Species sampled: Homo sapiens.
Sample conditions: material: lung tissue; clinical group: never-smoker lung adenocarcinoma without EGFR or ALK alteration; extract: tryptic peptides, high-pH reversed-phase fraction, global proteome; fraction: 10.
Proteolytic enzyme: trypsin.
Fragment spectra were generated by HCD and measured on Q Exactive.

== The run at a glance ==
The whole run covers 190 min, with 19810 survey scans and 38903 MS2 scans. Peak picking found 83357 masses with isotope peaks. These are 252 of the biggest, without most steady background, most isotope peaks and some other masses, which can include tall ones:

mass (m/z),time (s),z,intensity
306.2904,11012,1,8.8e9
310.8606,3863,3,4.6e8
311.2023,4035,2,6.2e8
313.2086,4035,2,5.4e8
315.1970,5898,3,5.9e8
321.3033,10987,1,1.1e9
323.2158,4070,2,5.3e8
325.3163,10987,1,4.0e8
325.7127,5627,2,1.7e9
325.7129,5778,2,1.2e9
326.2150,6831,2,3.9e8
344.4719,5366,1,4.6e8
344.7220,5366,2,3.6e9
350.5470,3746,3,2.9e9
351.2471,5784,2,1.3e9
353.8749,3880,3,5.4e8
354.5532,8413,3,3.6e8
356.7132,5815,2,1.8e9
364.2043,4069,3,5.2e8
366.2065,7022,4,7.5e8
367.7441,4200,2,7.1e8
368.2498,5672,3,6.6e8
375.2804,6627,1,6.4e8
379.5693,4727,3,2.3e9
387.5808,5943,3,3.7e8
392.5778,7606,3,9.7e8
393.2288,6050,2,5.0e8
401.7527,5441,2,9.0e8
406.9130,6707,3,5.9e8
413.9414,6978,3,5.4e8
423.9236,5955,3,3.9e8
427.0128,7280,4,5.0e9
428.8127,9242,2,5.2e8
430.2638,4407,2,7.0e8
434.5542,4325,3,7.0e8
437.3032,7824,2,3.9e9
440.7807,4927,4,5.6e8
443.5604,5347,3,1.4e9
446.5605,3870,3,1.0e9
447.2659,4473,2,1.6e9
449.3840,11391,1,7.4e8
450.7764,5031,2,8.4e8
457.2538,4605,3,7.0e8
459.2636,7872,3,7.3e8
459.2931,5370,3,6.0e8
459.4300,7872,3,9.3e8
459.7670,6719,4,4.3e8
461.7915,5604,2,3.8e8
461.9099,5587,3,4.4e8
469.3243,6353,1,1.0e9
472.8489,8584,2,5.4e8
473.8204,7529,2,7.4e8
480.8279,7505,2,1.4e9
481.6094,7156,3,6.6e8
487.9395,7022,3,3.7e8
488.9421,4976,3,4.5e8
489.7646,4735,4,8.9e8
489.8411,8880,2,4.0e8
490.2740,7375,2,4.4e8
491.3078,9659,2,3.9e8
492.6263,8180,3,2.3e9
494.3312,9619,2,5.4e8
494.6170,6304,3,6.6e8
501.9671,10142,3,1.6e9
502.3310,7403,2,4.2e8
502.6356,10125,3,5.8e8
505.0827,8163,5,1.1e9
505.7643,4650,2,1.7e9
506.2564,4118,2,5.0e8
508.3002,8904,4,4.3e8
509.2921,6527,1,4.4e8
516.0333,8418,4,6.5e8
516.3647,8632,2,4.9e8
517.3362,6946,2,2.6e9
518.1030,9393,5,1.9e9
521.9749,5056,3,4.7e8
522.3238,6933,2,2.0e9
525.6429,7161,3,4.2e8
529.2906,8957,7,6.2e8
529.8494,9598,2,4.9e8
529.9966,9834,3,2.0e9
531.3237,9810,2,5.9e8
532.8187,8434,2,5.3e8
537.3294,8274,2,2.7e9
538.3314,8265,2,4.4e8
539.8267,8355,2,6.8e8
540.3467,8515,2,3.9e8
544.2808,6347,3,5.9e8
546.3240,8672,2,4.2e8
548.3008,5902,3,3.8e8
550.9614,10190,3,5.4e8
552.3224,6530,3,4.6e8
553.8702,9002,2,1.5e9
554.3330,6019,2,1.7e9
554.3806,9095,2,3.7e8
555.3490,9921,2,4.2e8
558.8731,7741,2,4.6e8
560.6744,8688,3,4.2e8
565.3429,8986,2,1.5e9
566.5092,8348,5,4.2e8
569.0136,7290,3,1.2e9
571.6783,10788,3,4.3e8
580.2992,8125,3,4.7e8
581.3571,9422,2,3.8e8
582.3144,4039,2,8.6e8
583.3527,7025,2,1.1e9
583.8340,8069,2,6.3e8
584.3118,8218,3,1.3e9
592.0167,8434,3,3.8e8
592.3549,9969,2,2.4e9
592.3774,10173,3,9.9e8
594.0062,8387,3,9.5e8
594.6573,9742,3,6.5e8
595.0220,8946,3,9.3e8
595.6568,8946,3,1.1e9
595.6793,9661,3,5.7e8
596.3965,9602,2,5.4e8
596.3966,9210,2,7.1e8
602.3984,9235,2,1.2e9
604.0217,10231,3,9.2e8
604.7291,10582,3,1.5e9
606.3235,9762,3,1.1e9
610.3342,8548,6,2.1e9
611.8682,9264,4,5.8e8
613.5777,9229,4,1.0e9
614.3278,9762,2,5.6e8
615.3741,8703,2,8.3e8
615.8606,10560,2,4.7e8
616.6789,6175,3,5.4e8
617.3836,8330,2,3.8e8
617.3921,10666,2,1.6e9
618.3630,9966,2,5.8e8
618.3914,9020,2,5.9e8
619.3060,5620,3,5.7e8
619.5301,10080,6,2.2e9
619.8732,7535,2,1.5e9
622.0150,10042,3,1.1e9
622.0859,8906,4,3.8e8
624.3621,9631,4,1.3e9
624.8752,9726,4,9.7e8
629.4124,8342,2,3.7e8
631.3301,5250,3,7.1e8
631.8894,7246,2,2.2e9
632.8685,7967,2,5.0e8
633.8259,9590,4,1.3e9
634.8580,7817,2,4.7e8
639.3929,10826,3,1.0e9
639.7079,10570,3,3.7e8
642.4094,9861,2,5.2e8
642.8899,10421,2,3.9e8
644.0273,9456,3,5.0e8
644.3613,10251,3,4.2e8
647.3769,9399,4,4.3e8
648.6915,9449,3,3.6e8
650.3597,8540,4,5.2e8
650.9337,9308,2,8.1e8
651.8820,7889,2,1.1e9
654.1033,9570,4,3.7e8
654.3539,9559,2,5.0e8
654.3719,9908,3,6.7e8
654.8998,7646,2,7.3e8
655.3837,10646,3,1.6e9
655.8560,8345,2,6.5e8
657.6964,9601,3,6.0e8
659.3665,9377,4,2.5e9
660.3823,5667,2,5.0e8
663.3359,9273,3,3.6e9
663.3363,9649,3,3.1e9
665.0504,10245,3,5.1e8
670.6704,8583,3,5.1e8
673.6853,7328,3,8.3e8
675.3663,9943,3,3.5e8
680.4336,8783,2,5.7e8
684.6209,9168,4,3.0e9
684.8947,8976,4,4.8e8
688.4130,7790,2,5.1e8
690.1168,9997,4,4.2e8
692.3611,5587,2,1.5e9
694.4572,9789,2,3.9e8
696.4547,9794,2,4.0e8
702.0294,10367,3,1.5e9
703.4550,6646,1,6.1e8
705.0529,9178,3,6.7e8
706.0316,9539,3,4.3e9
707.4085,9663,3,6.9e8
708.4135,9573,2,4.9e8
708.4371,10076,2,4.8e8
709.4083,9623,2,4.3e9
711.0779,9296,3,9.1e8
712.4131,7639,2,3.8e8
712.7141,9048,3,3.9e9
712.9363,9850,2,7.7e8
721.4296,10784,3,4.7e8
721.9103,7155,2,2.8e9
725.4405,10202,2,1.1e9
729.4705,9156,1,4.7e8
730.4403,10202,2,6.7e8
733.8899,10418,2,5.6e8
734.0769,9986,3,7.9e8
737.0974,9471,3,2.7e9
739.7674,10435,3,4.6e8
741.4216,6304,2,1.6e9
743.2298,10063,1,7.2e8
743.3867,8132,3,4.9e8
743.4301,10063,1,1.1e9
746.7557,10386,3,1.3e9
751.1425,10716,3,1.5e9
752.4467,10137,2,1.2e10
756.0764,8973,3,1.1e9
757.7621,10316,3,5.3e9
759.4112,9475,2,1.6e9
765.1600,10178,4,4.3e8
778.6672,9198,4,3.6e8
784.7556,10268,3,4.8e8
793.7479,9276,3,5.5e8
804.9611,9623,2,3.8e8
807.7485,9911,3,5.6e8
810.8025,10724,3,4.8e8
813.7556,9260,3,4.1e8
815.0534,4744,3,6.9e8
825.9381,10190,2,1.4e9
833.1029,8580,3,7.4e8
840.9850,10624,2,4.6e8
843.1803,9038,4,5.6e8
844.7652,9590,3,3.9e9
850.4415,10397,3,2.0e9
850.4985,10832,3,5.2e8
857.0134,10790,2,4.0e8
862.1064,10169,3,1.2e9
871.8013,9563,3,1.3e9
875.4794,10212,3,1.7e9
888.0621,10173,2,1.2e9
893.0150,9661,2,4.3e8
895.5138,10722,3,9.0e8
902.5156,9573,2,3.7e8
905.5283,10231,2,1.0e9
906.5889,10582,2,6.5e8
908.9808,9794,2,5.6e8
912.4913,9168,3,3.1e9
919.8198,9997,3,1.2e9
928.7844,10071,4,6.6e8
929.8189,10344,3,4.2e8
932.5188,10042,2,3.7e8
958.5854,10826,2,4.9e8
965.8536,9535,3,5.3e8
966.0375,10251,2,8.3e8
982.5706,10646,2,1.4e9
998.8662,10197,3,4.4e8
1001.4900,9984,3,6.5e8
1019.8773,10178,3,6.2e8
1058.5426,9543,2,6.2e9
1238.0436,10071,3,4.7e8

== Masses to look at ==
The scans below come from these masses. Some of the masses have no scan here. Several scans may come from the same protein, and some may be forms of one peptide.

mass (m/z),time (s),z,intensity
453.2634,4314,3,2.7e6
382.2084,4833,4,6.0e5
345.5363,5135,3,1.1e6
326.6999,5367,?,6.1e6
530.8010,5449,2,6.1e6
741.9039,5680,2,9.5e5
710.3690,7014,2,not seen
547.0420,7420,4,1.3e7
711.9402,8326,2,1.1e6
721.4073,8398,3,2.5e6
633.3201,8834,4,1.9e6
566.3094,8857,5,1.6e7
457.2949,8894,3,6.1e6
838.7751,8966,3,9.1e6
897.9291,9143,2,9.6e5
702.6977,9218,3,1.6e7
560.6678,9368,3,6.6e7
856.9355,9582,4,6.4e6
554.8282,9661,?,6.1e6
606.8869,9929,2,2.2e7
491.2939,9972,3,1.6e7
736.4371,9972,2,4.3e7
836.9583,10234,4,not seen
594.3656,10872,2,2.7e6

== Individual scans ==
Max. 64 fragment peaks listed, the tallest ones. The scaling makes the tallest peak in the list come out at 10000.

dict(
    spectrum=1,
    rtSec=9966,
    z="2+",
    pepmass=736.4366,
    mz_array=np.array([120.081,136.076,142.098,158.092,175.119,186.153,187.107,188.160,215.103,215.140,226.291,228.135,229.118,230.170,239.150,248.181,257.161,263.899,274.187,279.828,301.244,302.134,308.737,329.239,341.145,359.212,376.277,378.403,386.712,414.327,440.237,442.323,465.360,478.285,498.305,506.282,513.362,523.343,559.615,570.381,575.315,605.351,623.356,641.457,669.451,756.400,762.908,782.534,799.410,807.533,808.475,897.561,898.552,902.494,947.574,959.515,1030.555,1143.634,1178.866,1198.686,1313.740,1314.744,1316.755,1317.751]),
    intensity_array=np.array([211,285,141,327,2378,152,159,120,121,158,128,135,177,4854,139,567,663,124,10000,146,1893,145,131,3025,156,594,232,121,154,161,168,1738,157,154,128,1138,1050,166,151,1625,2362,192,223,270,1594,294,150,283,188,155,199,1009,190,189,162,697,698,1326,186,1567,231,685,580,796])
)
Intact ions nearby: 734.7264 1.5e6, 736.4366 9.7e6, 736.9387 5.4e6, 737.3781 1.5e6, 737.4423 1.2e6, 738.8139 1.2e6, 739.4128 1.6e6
Fragment annotation:
y1: 175.119
y2: 274.187
y5: 575.315
y8: 902.494
y9: 959.515
y10: 1030.555
y11: 1143.634
b1: 329.239
b2: 442.323
b3: 513.362
b4: 570.381
b5: 669.451
b6: 782.534
b7: 897.561
b10: 1198.686
y1-NH3: 158.092
y2-NH3: 257.161
a1: 301.244
a2: 414.327
a5: 641.457
internal-SV: 187.107
internal-VD: 215.103
internal-AGV: 228.135
internal-LD: 229.118
internal-DSV: 302.134
whole tag: 230.170
Plausible peptides: {"(+229.16)-VLAGVLDSVDVR": "99%"}

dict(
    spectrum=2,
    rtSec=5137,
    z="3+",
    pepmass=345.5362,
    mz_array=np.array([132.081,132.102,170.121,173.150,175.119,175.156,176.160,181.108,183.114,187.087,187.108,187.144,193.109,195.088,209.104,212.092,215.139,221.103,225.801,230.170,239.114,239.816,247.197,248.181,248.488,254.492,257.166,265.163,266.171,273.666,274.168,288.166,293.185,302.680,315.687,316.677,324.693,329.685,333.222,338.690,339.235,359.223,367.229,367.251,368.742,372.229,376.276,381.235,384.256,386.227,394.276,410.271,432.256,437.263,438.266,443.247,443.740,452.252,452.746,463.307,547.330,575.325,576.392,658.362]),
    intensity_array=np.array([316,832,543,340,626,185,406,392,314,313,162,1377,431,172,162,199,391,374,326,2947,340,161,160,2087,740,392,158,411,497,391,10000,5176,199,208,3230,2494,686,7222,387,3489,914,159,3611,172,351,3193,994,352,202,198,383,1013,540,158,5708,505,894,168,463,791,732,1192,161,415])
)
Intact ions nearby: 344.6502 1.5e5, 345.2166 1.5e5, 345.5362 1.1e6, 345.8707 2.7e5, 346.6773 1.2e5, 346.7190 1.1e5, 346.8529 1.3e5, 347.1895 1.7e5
Fragment annotation:
y1: 132.102
b1: 367.229
b2: 438.266
b3: 575.325
b3 2+: 288.166
b4 2+: 338.690
b6 2+: 452.252
y4-NH3: 443.247
b4-H2O: 658.362
b4-H2O 2+: 329.685
b5-H2O 2+: 386.227
b6-NH3 2+: 443.740
a1: 339.235
a2: 410.271
a3: 547.330
internal-AH-CO: 181.108
internal-TI-CO: 187.144
internal-AH: 209.104
internal-TI: 215.139
internal-HT-H2O: 221.103
internal-HT: 239.114
whole tag: 230.170
Plausible peptides: {"(+229.16)-HAHTINL": "85%"}

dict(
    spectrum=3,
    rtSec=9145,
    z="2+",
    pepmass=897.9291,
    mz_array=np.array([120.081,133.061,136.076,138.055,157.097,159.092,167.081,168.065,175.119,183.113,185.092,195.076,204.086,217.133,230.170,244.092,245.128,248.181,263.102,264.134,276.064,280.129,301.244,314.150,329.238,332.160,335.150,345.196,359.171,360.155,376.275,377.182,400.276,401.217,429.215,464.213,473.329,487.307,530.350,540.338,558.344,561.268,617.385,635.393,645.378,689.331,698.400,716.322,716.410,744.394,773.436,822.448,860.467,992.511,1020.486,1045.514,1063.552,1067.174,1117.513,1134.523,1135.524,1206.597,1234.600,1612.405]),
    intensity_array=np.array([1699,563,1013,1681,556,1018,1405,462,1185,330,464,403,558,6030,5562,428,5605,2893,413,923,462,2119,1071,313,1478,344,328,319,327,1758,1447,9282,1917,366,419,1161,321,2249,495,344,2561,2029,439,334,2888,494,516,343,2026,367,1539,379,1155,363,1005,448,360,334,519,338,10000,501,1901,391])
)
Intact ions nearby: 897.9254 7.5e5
Fragment annotation:
y1: 133.061
y2: 280.129
y3: 377.182
y4: 464.213
y5: 561.268
b1: 329.238
b2: 400.276
b3: 487.307
b4: 558.344
b5: 645.378
b6: 716.410
b7: 773.436
b8: 860.467
b10: 1135.524
b11: 1234.600
y2-NH3: 263.102
y3-H2O: 359.171
y3-NH3: 360.155
b4-H2O: 540.338
b6-H2O: 698.400
b10-H2O: 1117.513
a1: 301.244
a4: 530.350
a5: 617.385
a11: 1206.597
internal-PS-CO: 157.097
internal-PS-H2O: 167.081
internal-PS: 185.092
internal-PF-CO: 217.133
internal-PF: 245.128
internal-C(+57.02)D: 276.064
internal-SPF-H2O: 314.150
internal-SPF: 332.160
internal-PSPF: 429.215
immonium F: 120.081
whole tag: 230.170
Plausible peptides: {"(+229.16)-VASASAGSC(+57.02)DVPSPFN": "99%"}

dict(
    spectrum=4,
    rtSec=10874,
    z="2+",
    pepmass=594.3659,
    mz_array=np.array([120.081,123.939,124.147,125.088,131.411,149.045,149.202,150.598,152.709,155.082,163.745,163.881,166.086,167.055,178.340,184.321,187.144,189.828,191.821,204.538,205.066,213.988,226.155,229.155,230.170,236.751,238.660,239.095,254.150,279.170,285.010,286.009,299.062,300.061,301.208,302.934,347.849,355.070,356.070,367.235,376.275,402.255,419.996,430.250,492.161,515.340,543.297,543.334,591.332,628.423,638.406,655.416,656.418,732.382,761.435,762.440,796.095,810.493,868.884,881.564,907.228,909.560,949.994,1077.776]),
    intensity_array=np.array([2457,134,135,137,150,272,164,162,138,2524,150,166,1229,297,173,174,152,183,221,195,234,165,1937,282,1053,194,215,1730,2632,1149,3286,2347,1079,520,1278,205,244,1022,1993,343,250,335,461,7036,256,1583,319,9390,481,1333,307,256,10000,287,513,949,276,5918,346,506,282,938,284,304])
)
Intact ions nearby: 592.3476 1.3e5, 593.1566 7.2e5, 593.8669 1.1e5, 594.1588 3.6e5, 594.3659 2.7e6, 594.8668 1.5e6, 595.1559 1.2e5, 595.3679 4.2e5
Fragment annotation:
y1: 166.086
y2: 279.170
b1: 301.208
b2: 430.250
b3: 543.334
b4: 656.418
b6: 810.493
b7: 909.560
b4-H2O: 638.406
a2: 402.255
a3: 515.340
a4: 628.423
a7: 881.564
internal-PG: 155.082
internal-PGV: 254.150
internal-IPGV: 367.235
immonium F: 120.081
whole tag: 230.170
Plausible peptides: {"(+229.16)-AEIIPGVLF": "99%"}

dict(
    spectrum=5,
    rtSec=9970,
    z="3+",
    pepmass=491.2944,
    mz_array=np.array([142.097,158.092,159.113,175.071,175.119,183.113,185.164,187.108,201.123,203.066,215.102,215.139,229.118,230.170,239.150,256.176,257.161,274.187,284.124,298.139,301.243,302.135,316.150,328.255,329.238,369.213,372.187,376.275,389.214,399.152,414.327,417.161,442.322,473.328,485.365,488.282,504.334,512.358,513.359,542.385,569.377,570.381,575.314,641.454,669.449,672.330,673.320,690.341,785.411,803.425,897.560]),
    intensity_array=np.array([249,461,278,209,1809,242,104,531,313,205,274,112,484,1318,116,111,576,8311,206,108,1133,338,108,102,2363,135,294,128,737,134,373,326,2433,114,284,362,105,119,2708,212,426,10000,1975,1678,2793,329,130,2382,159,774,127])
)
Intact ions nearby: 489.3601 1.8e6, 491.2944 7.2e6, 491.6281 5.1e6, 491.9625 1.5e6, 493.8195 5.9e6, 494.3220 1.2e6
The same neutral mass as scan 1, in a different charge state and at about the same time. The peaks in common include scan 1's b2, b3, b4, b5, b7, y1, y2 and y5.
Fragment annotation:
y1: 175.119
y2: 274.187
y3: 389.214
y4: 488.282
y5: 575.314
y6: 690.341
y7: 803.425
b1: 329.238
b2: 442.322
b3: 513.359
b4: 570.381
b5: 669.449
b7: 897.560
y1-NH3: 158.092
y2-H2O: 256.176
y2-NH3: 257.161
y3-NH3: 372.187
y6-H2O: 672.330
y6-NH3: 673.320
y7-H2O: 785.411
a1: 301.243
a2: 414.327
a3: 485.365
a4: 542.385
a5: 641.454
internal-SV-CO: 159.113
internal-DS-CO: 175.071
internal-SV: 187.108
internal-LD-CO: 201.123
internal-DS: 203.066
internal-VD: 215.102
internal-LD: 229.118
internal-DSV-H2O: 284.124
internal-LDS-H2O: 298.139
internal-DSV: 302.135
internal-LDS: 316.150
internal-DSVD: 417.161
whole tag: 230.170
Plausible peptides: {"(+229.16)-VLAGVLDSVDVR": "99%"}

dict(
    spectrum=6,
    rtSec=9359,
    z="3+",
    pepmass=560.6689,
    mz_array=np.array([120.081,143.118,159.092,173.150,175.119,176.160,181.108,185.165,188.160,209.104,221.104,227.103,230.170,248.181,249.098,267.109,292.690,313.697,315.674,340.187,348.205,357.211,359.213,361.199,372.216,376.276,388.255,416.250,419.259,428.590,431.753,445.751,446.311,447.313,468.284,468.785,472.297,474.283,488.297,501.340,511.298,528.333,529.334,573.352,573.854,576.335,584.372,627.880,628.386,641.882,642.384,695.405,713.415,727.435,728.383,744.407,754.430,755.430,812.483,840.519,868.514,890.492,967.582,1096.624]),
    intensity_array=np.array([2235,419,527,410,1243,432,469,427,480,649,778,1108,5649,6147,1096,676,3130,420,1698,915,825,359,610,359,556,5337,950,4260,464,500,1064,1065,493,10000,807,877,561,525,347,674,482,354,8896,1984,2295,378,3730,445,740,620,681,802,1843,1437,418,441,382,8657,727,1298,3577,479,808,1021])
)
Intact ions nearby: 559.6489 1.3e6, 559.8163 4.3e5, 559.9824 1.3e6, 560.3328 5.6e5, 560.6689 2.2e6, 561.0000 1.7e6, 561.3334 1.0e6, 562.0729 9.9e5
Fragment annotation:
y1: 376.276
y2: 447.313
y3: 584.372
y3 2+: 292.690
y4: 713.415
y4 2+: 357.211
y5: 812.483
y8 2+: 576.335
b1: 416.250
b2: 529.334
b4: 755.430
b5: 868.514
b6: 967.582
b7: 1096.624
y4-H2O: 695.405
y4-H2O 2+: 348.205
a1: 388.255
a2: 501.340
a4: 727.435
a5: 840.519
internal-HA-CO: 181.108
internal-HA: 209.104
internal-PE: 227.103
internal-EH-H2O: 249.098
internal-EH: 267.109
internal-LPE: 340.187
immonium W: 159.092
whole tag: 230.170
Plausible peptides: {"(+229.16)-WLPELVEHAK(+229.16)": "99%"}

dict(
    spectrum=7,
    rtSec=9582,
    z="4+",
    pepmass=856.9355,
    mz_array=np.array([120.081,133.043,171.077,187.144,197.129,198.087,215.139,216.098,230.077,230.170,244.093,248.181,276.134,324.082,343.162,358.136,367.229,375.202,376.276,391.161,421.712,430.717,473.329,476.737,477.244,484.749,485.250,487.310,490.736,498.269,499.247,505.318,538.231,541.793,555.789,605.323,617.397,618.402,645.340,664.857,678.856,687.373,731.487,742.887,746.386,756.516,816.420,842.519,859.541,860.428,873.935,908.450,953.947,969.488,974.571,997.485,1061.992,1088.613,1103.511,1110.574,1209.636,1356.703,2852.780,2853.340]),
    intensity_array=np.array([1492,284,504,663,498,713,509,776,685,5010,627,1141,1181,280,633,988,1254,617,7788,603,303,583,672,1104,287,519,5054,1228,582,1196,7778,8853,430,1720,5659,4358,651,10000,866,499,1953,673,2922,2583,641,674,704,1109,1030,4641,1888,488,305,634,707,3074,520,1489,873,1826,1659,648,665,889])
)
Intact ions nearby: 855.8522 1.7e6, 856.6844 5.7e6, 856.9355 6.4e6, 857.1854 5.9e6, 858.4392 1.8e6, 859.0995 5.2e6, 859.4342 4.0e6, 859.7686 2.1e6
Fragment annotation:
y1: 376.276
y2: 505.318
y3: 618.402
y4: 731.487
y5: 859.541
y6: 974.571
y7: 1088.613
b1: 367.229
b2: 498.269
b3: 645.340
b4: 746.386
b5: 860.428
b5 2+: 430.717
b6: 997.485
b6 2+: 499.247
b7: 1110.574
b7 2+: 555.789
b8: 1209.636
b8 2+: 605.323
b9: 1356.703
b9 2+: 678.856
b10 2+: 742.887
b11 2+: 816.420
b12 2+: 873.935
b13 2+: 953.947
y2-H2O: 487.310
y5-NH3: 842.519
b5-H2O 2+: 421.712
b6-NH3 2+: 490.736
b16-NH3 2+: 1103.511
a6: 969.488
internal-TL-CO: 187.144
internal-TL-H2O: 197.129
internal-TN-H2O: 198.087
internal-TL: 215.139
internal-TN: 216.098
internal-ND: 230.077
internal-DQ: 244.093
internal-FQ: 276.134
internal-LND: 343.162
internal-NDQ: 358.136
internal-VFQ: 375.202
internal-QFD: 391.161
internal-FQFD: 538.231
immonium F: 120.081
immonium C(cam): 133.043
whole tag: 230.170
Plausible peptides: {"(+229.16)-HMFTNHIVFQFDC(+57.02)TNTLNDQLLEK(+229.16) isolated at M+1": "70%", "(+229.16)-HMFTNHIVFQFDC(+57.02)TN(+0.98)TLNDQLLEK(+229.16)": "30%"}

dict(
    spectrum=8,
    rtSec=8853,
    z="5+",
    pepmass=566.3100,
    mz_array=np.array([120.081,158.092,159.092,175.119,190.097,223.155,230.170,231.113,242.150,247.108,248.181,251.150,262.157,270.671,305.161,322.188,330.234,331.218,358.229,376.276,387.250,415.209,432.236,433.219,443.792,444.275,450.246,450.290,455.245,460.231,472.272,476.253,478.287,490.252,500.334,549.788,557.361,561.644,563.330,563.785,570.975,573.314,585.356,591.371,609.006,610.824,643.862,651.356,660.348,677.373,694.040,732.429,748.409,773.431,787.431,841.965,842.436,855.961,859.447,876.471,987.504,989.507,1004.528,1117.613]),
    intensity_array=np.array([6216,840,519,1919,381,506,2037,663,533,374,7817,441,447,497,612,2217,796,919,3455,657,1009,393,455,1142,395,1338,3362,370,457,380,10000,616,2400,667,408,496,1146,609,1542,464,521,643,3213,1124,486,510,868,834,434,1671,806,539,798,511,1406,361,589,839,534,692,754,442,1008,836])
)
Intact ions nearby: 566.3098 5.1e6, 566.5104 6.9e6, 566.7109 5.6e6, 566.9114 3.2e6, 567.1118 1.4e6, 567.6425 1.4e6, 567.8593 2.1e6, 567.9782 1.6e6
Fragment annotation: no ion series assigned
Plausible peptides: no reliable match

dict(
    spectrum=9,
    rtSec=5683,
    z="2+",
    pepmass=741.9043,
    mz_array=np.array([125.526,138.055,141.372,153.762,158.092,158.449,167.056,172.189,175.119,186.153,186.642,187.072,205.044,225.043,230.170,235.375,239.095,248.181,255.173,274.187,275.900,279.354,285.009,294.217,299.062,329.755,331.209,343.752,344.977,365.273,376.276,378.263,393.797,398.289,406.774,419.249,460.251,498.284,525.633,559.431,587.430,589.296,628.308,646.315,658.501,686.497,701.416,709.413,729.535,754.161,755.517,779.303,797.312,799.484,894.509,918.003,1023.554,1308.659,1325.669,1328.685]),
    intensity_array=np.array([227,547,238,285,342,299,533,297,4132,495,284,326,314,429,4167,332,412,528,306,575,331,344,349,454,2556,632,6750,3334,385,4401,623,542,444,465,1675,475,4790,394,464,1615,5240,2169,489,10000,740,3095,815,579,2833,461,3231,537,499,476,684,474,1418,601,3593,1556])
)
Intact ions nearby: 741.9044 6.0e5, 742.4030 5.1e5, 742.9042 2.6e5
Fragment annotation:
y1: 175.119
y2: 274.187
y3: 331.209
y4: 460.251
y5: 589.296
y6: 646.315
y7: 797.312
b1: 587.430
b2: 686.497
b4: 894.509
b5: 1023.554
y1-NH3: 158.092
y6-H2O: 628.308
y7-H2O: 779.303
a1: 559.431
a2: 658.501
internal-GE: 187.072
whole tag: 230.170
Plausible peptides: {"(+229.16)-K(+229.16)VC(+47.98)GEEGVR": "90%"}

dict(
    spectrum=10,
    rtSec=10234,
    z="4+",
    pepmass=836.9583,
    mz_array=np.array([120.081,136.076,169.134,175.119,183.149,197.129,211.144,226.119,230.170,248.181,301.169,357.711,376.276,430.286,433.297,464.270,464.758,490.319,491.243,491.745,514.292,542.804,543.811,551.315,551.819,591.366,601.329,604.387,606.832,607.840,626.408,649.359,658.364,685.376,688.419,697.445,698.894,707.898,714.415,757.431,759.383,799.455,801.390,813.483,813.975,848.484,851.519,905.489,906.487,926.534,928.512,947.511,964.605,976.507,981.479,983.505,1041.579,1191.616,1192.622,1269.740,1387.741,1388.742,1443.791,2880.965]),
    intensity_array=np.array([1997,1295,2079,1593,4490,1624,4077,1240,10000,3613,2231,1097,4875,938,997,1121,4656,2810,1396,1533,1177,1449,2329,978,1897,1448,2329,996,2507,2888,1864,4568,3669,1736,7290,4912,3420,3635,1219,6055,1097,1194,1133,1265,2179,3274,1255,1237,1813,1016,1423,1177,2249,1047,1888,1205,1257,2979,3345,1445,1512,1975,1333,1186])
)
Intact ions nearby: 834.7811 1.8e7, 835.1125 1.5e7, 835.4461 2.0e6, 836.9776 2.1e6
Fragment annotation:
y1: 175.119
y7: 801.390
b2: 464.270
b3: 601.329
b3 2+: 301.169
b4: 714.415
b4 2+: 357.711
b5: 813.483
b6: 928.512
b6 2+: 464.758
b7 2+: 514.292
b8 2+: 542.804
b9 2+: 606.832
y9-CH4SO: 981.479
y11-CH4SO: 1191.616
y13-CH4SO: 1387.741
immonium F: 120.081
immonium Y: 136.076
whole tag: 230.170
y11-CH4SO isotope: 1192.622
y13-CH4SO isotope: 1388.742
Plausible peptides: {"(+229.16)-YAHLVDVGQVGVNVPIPVPLPM(+15.99)FSFTGSR isolated at M+3": "65%", "(+229.16)-YAHLVDVGQVGVNVP(+15.99)IPVPLPMFSFTGSR isolated at M+3": "5%", "(+229.16)-YAHLVDVGQVGVNVPIP(+15.99)VPLPMFSFTGSR isolated at M+3": "5%", "(+229.16)-YAHLVDVGQVGVNVPIPVP(+15.99)LPMFSFTGSR isolated at M+3": "5%"}

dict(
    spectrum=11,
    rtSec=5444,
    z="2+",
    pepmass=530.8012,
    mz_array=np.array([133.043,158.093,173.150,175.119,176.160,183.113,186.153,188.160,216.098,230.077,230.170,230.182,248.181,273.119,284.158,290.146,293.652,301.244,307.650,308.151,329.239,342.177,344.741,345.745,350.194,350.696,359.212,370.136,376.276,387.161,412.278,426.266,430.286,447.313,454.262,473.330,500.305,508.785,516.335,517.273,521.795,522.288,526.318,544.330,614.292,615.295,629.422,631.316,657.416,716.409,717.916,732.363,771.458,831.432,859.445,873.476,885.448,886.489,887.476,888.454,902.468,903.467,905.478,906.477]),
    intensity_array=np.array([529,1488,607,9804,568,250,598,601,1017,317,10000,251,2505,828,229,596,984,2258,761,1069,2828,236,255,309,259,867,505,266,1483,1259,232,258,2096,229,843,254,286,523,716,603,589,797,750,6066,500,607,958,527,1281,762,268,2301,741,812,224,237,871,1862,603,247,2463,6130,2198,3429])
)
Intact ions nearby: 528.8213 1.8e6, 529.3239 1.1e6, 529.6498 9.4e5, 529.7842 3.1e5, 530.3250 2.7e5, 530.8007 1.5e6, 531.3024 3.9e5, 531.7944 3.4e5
Fragment annotation:
y1: 175.119
y2: 290.146
y4: 517.273
y5: 631.316
y6: 732.363
b1: 329.239
b2: 430.286
b3: 544.330
b4: 657.416
b5: 771.458
b6: 886.489
y1-NH3: 158.093
y2-NH3: 273.119
y3-NH3: 387.161
y5-NH3: 614.292
y5-NH3 2+: 307.650
b2-H2O: 412.278
b3-H2O: 526.318
a1: 301.244
a3: 516.335
a4: 629.422
prec-H2O 2+: 521.795
prec-NH3 2+: 522.288
internal-TN: 216.098
internal-ND: 230.077
internal-NIN: 342.177
whole tag: 230.170
Plausible peptides: {"(+229.16)-VTNINDR": "99%"}

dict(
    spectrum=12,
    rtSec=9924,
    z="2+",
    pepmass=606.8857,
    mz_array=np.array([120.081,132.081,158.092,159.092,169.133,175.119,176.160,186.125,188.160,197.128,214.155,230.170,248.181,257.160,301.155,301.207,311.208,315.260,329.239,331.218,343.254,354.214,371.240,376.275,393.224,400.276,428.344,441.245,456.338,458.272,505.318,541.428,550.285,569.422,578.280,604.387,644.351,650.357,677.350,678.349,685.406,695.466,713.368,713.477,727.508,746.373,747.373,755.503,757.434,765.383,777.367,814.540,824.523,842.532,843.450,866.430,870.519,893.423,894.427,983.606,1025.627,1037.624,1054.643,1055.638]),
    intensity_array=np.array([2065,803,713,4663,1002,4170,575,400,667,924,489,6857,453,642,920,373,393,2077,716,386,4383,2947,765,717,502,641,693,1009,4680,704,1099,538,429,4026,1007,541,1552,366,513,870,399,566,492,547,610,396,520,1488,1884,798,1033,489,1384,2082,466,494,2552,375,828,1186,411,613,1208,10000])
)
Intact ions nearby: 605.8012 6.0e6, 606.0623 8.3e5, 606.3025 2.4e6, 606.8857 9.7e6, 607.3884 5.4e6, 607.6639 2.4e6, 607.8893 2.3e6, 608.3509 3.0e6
Fragment annotation:
y1: 175.119
y3: 371.240
y4: 458.272
y5: 644.351
y6: 757.434
y7: 870.519
b1: 343.254
b2: 456.338
b3: 569.422
b4: 755.503
b5: 842.532
y1-NH3: 158.092
y2-NH3: 257.160
y3-NH3: 354.214
y4-NH3: 441.245
b5-H2O: 824.523
a1: 315.260
a2: 428.344
a3: 541.428
a4: 727.508
a5: 814.540
internal-PV-CO: 169.133
internal-PV: 197.128
immonium W: 159.092
whole tag: 230.170
Plausible peptides: {"(+229.16)-LIIWSPVR": "99%"}

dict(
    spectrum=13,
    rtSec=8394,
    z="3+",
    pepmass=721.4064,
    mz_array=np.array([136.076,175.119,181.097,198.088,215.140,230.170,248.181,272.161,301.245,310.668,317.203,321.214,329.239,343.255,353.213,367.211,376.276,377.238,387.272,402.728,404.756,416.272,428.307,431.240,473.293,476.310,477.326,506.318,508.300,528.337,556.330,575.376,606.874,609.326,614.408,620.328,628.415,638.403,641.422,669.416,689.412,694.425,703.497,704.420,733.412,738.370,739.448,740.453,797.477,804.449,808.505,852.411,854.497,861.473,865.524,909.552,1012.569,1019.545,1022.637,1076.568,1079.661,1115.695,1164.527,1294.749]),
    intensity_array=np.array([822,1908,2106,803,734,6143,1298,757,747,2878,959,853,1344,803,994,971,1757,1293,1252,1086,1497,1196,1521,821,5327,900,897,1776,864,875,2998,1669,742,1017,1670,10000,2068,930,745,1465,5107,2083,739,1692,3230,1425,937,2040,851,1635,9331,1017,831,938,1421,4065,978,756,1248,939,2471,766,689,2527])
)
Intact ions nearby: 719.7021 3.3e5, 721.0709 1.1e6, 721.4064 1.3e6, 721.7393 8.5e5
Fragment annotation:
y1: 175.119
y3: 387.272
y5: 628.415
b1: 317.203
b2: 416.272
b3: 473.293
b4: 620.328
b5: 733.412
b6: 804.449
b7: 861.473
b9: 1019.545
b10: 1076.568
y7-CH4SO: 808.505
y8-CH4SO: 909.552
y9-CH4SO: 1022.637
y10-CH4SO: 1079.661
y13-CH4SO: 1294.749
b4-CH4SO: 556.330
b5-CH4SO: 669.416
b6-CH4SO: 740.453
b7-CH4SO: 797.477
b8-CH4SO: 854.497
b10-CH4SO: 1012.569
internal-TGI: 272.161
whole tag: 230.170
Plausible peptides: {"(+229.16)-SVGM(+15.99)IAGGTGITPM(+15.99)LQVIR": "90%"}

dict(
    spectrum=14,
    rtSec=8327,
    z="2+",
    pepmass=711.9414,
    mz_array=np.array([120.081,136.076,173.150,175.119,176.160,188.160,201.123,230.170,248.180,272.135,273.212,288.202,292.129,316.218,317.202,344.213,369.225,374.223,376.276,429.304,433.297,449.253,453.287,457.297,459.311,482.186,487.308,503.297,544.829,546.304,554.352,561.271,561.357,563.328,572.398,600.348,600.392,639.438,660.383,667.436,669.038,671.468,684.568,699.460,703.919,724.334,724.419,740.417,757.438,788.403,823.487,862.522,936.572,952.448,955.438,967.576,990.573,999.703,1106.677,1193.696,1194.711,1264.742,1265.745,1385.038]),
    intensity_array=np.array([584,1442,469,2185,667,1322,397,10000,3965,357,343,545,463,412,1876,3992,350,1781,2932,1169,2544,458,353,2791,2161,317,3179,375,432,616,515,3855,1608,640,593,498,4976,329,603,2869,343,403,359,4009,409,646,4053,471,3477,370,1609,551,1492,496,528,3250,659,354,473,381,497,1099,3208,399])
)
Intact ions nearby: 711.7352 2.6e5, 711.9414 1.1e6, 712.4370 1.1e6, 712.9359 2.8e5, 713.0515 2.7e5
Fragment annotation:
y1: 376.276
y2: 433.297
y3: 561.357
y4: 724.419
y5: 823.487
y6: 936.572
y8: 1106.677
b1: 317.202
b2: 374.223
b3: 487.308
b4: 600.392
b5: 699.460
b6: 862.522
b7: 990.573
a3: 459.311
a4: 572.398
a5: 671.468
immonium Y: 136.076
whole tag: 230.170
Plausible peptides: {"(+229.16)-SGLLVYQGK(+229.16)": "99%"}

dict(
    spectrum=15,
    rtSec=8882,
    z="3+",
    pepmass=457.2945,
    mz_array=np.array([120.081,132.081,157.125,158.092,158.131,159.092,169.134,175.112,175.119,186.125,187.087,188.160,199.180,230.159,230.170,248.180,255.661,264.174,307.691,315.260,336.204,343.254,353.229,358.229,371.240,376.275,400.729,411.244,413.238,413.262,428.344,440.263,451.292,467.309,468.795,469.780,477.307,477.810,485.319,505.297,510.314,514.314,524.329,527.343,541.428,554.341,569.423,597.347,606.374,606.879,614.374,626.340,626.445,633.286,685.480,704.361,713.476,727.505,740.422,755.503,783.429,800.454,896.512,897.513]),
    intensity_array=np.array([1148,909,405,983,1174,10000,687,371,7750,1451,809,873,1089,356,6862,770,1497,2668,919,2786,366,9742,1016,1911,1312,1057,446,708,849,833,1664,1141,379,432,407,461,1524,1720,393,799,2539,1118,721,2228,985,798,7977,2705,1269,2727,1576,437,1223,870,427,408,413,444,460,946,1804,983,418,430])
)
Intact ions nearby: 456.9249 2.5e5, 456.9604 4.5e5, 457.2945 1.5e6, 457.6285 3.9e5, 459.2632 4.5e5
Fragment annotation:
y1: 175.119
y4: 527.343
y4 2+: 264.174
y5: 614.374
y5 2+: 307.691
y6: 800.454
y6 2+: 400.729
b1: 343.254
b3: 569.423
b4: 755.503
y1-NH3: 158.092
y3-NH3: 413.262
y4-NH3: 510.314
y4-NH3 2+: 255.661
y5-NH3: 597.347
y6-NH3: 783.429
y7-NH3: 896.512
y8-NH3 2+: 505.297
a1: 315.260
a2: 428.344
a3: 541.428
a4: 727.505
internal-PVR: 353.229
internal-SPVR: 440.263
immonium W: 159.092
whole tag: 230.170
y7-NH3 isotope: 897.513
Plausible peptides: {"(+229.16)-LIIWSPVRR isolated at M+1": "99%"}

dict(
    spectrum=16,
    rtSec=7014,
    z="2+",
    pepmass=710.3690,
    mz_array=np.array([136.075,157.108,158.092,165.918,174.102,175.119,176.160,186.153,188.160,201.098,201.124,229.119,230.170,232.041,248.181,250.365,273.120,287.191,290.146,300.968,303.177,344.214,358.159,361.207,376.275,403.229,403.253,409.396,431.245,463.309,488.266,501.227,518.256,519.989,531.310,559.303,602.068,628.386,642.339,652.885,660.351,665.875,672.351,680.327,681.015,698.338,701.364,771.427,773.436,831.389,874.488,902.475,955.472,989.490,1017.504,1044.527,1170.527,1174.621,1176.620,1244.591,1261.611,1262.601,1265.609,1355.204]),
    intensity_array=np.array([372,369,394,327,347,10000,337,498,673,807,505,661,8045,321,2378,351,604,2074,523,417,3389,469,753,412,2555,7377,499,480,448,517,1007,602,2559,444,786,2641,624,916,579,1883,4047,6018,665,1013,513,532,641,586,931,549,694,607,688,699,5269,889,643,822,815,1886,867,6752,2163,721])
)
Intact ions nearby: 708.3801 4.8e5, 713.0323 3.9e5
Fragment annotation:
y1: 175.119
y2: 290.146
y3: 403.229
y4: 518.256
y9: 989.490
b1: 287.191
b2: 344.214
b3: 431.245
b4: 488.266
b5: 559.303
b6: 660.351
b7: 773.436
b8: 902.475
b9: 1017.504
y1-H2O: 157.108
y1-NH3: 158.092
y2-NH3: 273.120
y4-NH3: 501.227
b6-H2O: 642.339
a3: 403.253
a5: 531.310
a8: 874.488
prec-H2O 2+: 701.364
internal-DL-CO: 201.124
internal-DL: 229.119
internal-LED: 358.159
whole tag: 230.170
Plausible peptides: {"(+229.16)-GGSGATLEDLDR": "99%"}

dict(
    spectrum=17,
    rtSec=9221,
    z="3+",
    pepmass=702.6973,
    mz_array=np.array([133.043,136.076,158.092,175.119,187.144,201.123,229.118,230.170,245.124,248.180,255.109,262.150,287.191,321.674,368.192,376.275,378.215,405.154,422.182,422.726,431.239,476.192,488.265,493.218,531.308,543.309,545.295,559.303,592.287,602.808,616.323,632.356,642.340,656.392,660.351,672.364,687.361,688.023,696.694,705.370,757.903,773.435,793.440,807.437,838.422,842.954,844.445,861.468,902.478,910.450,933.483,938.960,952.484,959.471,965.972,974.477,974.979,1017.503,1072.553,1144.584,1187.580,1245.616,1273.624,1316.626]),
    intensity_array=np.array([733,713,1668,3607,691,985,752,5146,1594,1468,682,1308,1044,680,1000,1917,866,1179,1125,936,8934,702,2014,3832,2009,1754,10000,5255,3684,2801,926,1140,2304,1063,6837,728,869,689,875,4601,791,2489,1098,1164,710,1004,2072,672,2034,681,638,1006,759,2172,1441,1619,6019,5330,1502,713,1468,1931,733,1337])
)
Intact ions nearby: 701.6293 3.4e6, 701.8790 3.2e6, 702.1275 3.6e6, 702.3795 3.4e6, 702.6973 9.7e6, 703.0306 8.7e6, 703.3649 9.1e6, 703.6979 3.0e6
Compared with scan 16, this peptide measures about 686.35 Da heavier. Shared peaks include that scan's b1, b4, b5, b6, b7, b8, b9 and y1.
Fragment annotation:
y1: 175.119
y2: 262.150
y3: 422.182
y4: 493.218
y5: 592.287
y6: 705.370
y7: 861.468
y9 2+: 545.295
y10 2+: 602.808
y15 2+: 838.422
y17 2+: 910.450
b1: 287.191
b4: 488.265
b5: 559.303
b6: 660.351
b7: 773.435
b8: 902.478
b9: 1017.503
b11: 1245.616
b13 2+: 757.903
b14 2+: 807.437
b15 2+: 842.954
y1-NH3: 158.092
y2-NH3: 245.124
y3-NH3: 405.154
y4-NH3: 476.192
y6-H2O: 687.361
y7-NH3: 844.445
y7-NH3 2+: 422.726
y8-NH3: 959.471
y9-NH3: 1072.553
y10-NH3: 1187.580
y11-NH3: 1316.626
b6-H2O: 642.340
a5: 531.308
a6: 632.356
prec-H2O 3+: 696.694
internal-DL-CO: 201.123
internal-DL: 229.118
immonium C(cam): 133.043
whole tag: 230.170
Plausible peptides: {"(+229.16)-GGSGATLEDLDRLVAC(+57.02)SR": "99%"}

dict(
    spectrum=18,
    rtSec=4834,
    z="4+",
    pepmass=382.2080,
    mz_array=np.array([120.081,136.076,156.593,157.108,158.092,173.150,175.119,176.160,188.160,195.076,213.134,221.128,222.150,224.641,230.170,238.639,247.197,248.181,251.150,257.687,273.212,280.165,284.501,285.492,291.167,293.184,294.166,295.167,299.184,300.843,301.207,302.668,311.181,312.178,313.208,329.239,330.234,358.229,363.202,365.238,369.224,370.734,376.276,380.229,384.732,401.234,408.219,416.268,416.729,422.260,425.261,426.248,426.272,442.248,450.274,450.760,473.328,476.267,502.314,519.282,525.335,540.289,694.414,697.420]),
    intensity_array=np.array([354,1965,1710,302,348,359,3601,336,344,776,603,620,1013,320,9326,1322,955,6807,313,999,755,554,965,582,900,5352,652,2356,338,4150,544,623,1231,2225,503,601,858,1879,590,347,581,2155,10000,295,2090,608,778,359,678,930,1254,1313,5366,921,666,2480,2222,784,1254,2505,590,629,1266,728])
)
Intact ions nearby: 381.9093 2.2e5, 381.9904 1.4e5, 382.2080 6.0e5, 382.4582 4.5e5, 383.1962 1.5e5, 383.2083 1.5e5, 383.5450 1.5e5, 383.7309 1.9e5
Fragment annotation:
y1: 175.119
y2: 312.178
y2 2+: 156.593
y3: 425.261
y3 2+: 213.134
y4: 540.289
b2 2+: 222.150
b5 2+: 384.732
y1-H2O: 157.108
y1-NH3: 158.092
y2-H2O: 294.166
b3-NH3: 525.335
whole tag: 230.170
Plausible peptides: {"(+229.16)-GRVPEM(+15.99)ADLHR": "99%"}

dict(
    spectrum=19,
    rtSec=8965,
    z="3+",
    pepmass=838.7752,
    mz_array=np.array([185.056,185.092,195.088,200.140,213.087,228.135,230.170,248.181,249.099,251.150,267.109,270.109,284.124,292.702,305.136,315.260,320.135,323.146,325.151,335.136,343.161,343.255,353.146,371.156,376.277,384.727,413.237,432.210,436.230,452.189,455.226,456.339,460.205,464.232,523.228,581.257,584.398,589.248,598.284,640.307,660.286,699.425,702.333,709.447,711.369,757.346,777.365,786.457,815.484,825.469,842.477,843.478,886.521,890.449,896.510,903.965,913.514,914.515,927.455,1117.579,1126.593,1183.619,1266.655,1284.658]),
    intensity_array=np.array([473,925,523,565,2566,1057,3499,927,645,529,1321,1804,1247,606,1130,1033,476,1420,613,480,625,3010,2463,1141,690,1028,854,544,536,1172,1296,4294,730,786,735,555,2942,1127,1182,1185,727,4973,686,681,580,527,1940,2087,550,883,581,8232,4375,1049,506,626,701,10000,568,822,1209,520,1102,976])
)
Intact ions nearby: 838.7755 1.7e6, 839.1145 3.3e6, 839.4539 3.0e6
Fragment annotation:
y4: 455.226
y6: 640.307
y7: 777.365
y8: 890.449
y10: 1117.579
b1: 343.255
b2: 456.339
b3: 584.398
b4: 699.425
b5: 786.457
b6: 843.478
b7: 914.515
b9: 1126.593
b10: 1183.619
b11: 1284.658
b6-H2O: 825.469
b7-H2O: 896.510
b11-H2O: 1266.655
a1: 315.260
a6: 815.484
a7: 886.521
internal-PD-CO: 185.092
internal-HG: 195.088
internal-LN-CO: 200.140
internal-PD: 213.087
internal-LN: 228.135
internal-HE-H2O: 249.099
internal-IH: 251.150
internal-HE: 267.109
internal-PDG: 270.109
internal-APD: 284.124
internal-HGQ: 323.146
internal-PDGT: 371.156
internal-IHGQ: 436.230
internal-GQHE: 452.189
internal-HGQH: 460.205
internal-PDGTLN: 598.284
whole tag: 230.170
Plausible peptides: {"(+229.16)-LLQDSGAPDGTLNIIHGQHEAV": "99%"}

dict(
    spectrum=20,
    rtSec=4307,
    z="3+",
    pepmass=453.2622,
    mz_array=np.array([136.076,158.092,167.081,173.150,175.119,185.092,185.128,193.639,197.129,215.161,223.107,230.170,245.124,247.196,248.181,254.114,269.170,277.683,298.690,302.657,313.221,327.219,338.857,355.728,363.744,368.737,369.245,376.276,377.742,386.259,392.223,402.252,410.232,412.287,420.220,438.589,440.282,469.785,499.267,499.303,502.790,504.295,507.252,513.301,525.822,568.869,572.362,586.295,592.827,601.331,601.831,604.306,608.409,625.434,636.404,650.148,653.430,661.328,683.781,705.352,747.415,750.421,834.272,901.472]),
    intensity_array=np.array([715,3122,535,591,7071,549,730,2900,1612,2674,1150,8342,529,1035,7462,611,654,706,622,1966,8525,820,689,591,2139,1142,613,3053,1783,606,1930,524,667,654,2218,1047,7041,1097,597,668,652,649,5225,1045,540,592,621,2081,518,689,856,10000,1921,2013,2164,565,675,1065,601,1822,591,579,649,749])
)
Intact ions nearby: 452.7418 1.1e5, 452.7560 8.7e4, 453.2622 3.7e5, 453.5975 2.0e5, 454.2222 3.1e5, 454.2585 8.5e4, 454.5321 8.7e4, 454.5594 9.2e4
Fragment annotation:
y1: 175.119
y4: 420.220
y5: 507.252
y6: 604.306
y6 2+: 302.657
y7: 705.352
y9: 901.472
b1 2+: 193.639
b3 2+: 277.683
b4: 653.430
b4 2+: 327.219
b5 2+: 377.742
b7 2+: 469.785
b8 2+: 513.301
y1-NH3: 158.092
y2-NH3: 245.124
y6-H2O: 586.295
b2-NH3: 440.282
b3-NH3 2+: 269.170
b4-NH3: 636.404
b5-H2O 2+: 368.737
b8-H2O 2+: 504.295
a4: 625.434
internal-PS-H2O: 167.081
internal-PS: 185.092
internal-PV: 197.129
whole tag: 230.170
Plausible peptides: {"(+229.16)-RAPVTPSSASR": "99%"}

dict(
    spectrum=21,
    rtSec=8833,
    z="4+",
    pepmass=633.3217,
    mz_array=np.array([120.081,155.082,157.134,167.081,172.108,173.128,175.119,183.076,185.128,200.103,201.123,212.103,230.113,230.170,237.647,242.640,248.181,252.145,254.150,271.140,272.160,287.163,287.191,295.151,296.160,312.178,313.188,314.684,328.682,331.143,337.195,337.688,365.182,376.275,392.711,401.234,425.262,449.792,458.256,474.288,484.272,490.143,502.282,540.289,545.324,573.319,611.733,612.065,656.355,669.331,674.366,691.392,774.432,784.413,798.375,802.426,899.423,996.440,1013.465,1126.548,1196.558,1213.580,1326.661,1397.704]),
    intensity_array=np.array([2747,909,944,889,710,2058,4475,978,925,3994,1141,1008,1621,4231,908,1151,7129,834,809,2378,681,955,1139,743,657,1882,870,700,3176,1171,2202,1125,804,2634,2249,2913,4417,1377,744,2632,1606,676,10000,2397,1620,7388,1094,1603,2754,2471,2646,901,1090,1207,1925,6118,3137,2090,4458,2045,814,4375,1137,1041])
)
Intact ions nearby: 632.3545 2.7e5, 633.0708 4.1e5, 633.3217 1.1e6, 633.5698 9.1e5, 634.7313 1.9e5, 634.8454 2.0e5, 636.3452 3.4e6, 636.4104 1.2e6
Fragment annotation:
y1: 175.119
y2: 312.178
y3: 425.262
y4: 540.289
y5: 669.331
y6: 798.375
y7: 899.423
y8: 1013.465
y9: 1126.548
y10: 1213.580
y11: 1326.661
y12: 1397.704
b1: 287.191
b2: 401.234
b3: 502.282
b4: 573.319
b5: 674.366
b6: 802.426
y2-NH3: 295.151
y8-NH3: 996.440
y10-NH3: 1196.558
b3-H2O: 484.272
b5-H2O: 656.355
b6-H2O: 784.413
a3: 474.288
a4: 545.324
a6: 774.432
internal-AL-CO: 157.134
internal-AQ-CO: 172.108
internal-LS-CO: 173.128
internal-AL: 185.128
internal-AQ: 200.103
internal-LS: 201.123
internal-TQ-H2O: 212.103
internal-TQ: 230.113
internal-ALS-H2O: 254.150
internal-AQA: 271.140
internal-ALS: 272.160
internal-QAL: 313.188
internal-QMA: 331.143
whole tag: 230.170
Plausible peptides: {"(+229.16)-GNTATQMAQALSLNTEEDIHR isolated at M+1": "99%"}

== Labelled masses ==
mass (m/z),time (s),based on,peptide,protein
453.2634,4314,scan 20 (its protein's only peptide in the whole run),(+229.16)-RAPVTPSSASR,DIP2C (rests on one peptide)
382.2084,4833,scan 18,(+229.16)-GRVPEM(+15.99)ADLHR,SKIC2
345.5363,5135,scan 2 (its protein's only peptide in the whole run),(+229.16)-HAHTINL,LDB3 (rests on one peptide)
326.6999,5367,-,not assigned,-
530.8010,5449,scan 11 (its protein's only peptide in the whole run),(+229.16)-VTNINDR,WIPF2 (rests on one peptide)
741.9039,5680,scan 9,(+229.16)-K(+229.16)VC(+47.98)GEEGVR,EPS8L2
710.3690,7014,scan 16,(+229.16)-GGSGATLEDLDR,BCAR1
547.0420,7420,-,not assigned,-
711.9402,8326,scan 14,(+229.16)-SGLLVYQGK(+229.16),CYB5R3
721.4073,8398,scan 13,(+229.16)-SVGM(+15.99)IAGGTGITPM(+15.99)LQVIR,CYB5R3
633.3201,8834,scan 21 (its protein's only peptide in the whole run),(+229.16)-GNTATQMAQALSLNTEEDIHR isolated at M+1,SERPINB9 (rests on one peptide)
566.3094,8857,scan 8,not assigned,-
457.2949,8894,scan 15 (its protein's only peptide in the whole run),(+229.16)-LIIWSPVRR isolated at M+1,GPX2 (rests on one peptide)
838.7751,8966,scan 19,(+229.16)-LLQDSGAPDGTLNIIHGQHEAV,ALDH6A1
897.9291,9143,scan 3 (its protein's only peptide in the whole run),(+229.16)-VASASAGSC(+57.02)DVPSPFN,DBN1 (rests on one peptide)
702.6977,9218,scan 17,(+229.16)-GGSGATLEDLDRLVAC(+57.02)SR,BCAR1
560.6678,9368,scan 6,(+229.16)-WLPELVEHAK(+229.16),ALDH6A1
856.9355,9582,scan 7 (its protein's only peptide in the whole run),(+229.16)-HMFTNHIVFQFDC(+57.02)TNTLNDQLLEK(+229.16) isolated at M+1 (uncertain),COPG2 (rests on one peptide)
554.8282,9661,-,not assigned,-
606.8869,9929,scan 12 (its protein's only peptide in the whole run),(+229.16)-LIIWSPVR,GPX2 (rests on one peptide)
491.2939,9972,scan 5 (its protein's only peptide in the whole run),(+229.16)-VLAGVLDSVDVR,CHST14 (rests on one peptide)
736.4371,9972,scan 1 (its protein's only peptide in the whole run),(+229.16)-VLAGVLDSVDVR,CHST14 (rests on one peptide)
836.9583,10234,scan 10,(+229.16)-YAHLVDVGQVGVNVPIPVPLPM(+15.99)FSFTGSR isolated at M+3 (uncertain),"ALDH6A1, if the peptide is right"
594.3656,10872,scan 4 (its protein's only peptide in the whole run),(+229.16)-AEIIPGVLF,RUVBL2 (rests on one peptide)

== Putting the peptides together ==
- Scans 6 and 19: 2 peptides of Methylmalonate-semialdehyde/malonate-semialdehyde dehydrogenase [acylating], mitochondrial (ALDH6A1, Q02252). These scans cover residues 224-245 and 332-341 of its 535 residues. Scan 10 may belong here too.
- Scans 12 and 15: 2 peptides of Glutathione peroxidase 2 (GPX2, P18283). These scans cover residues 139-147 of its 190 residues.
- Scans 13 and 14: 2 peptides of NADH-cytochrome b5 reductase 3 (CYB5R3, P00387). These scans cover residues 146-154 and 174-192 of its 301 residues.
- Scans 16 and 17: 2 peptides of Breast cancer anti-estrogen resistance protein 1 (BCAR1, P56945). These scans cover residues 567-584 of its 870 residues.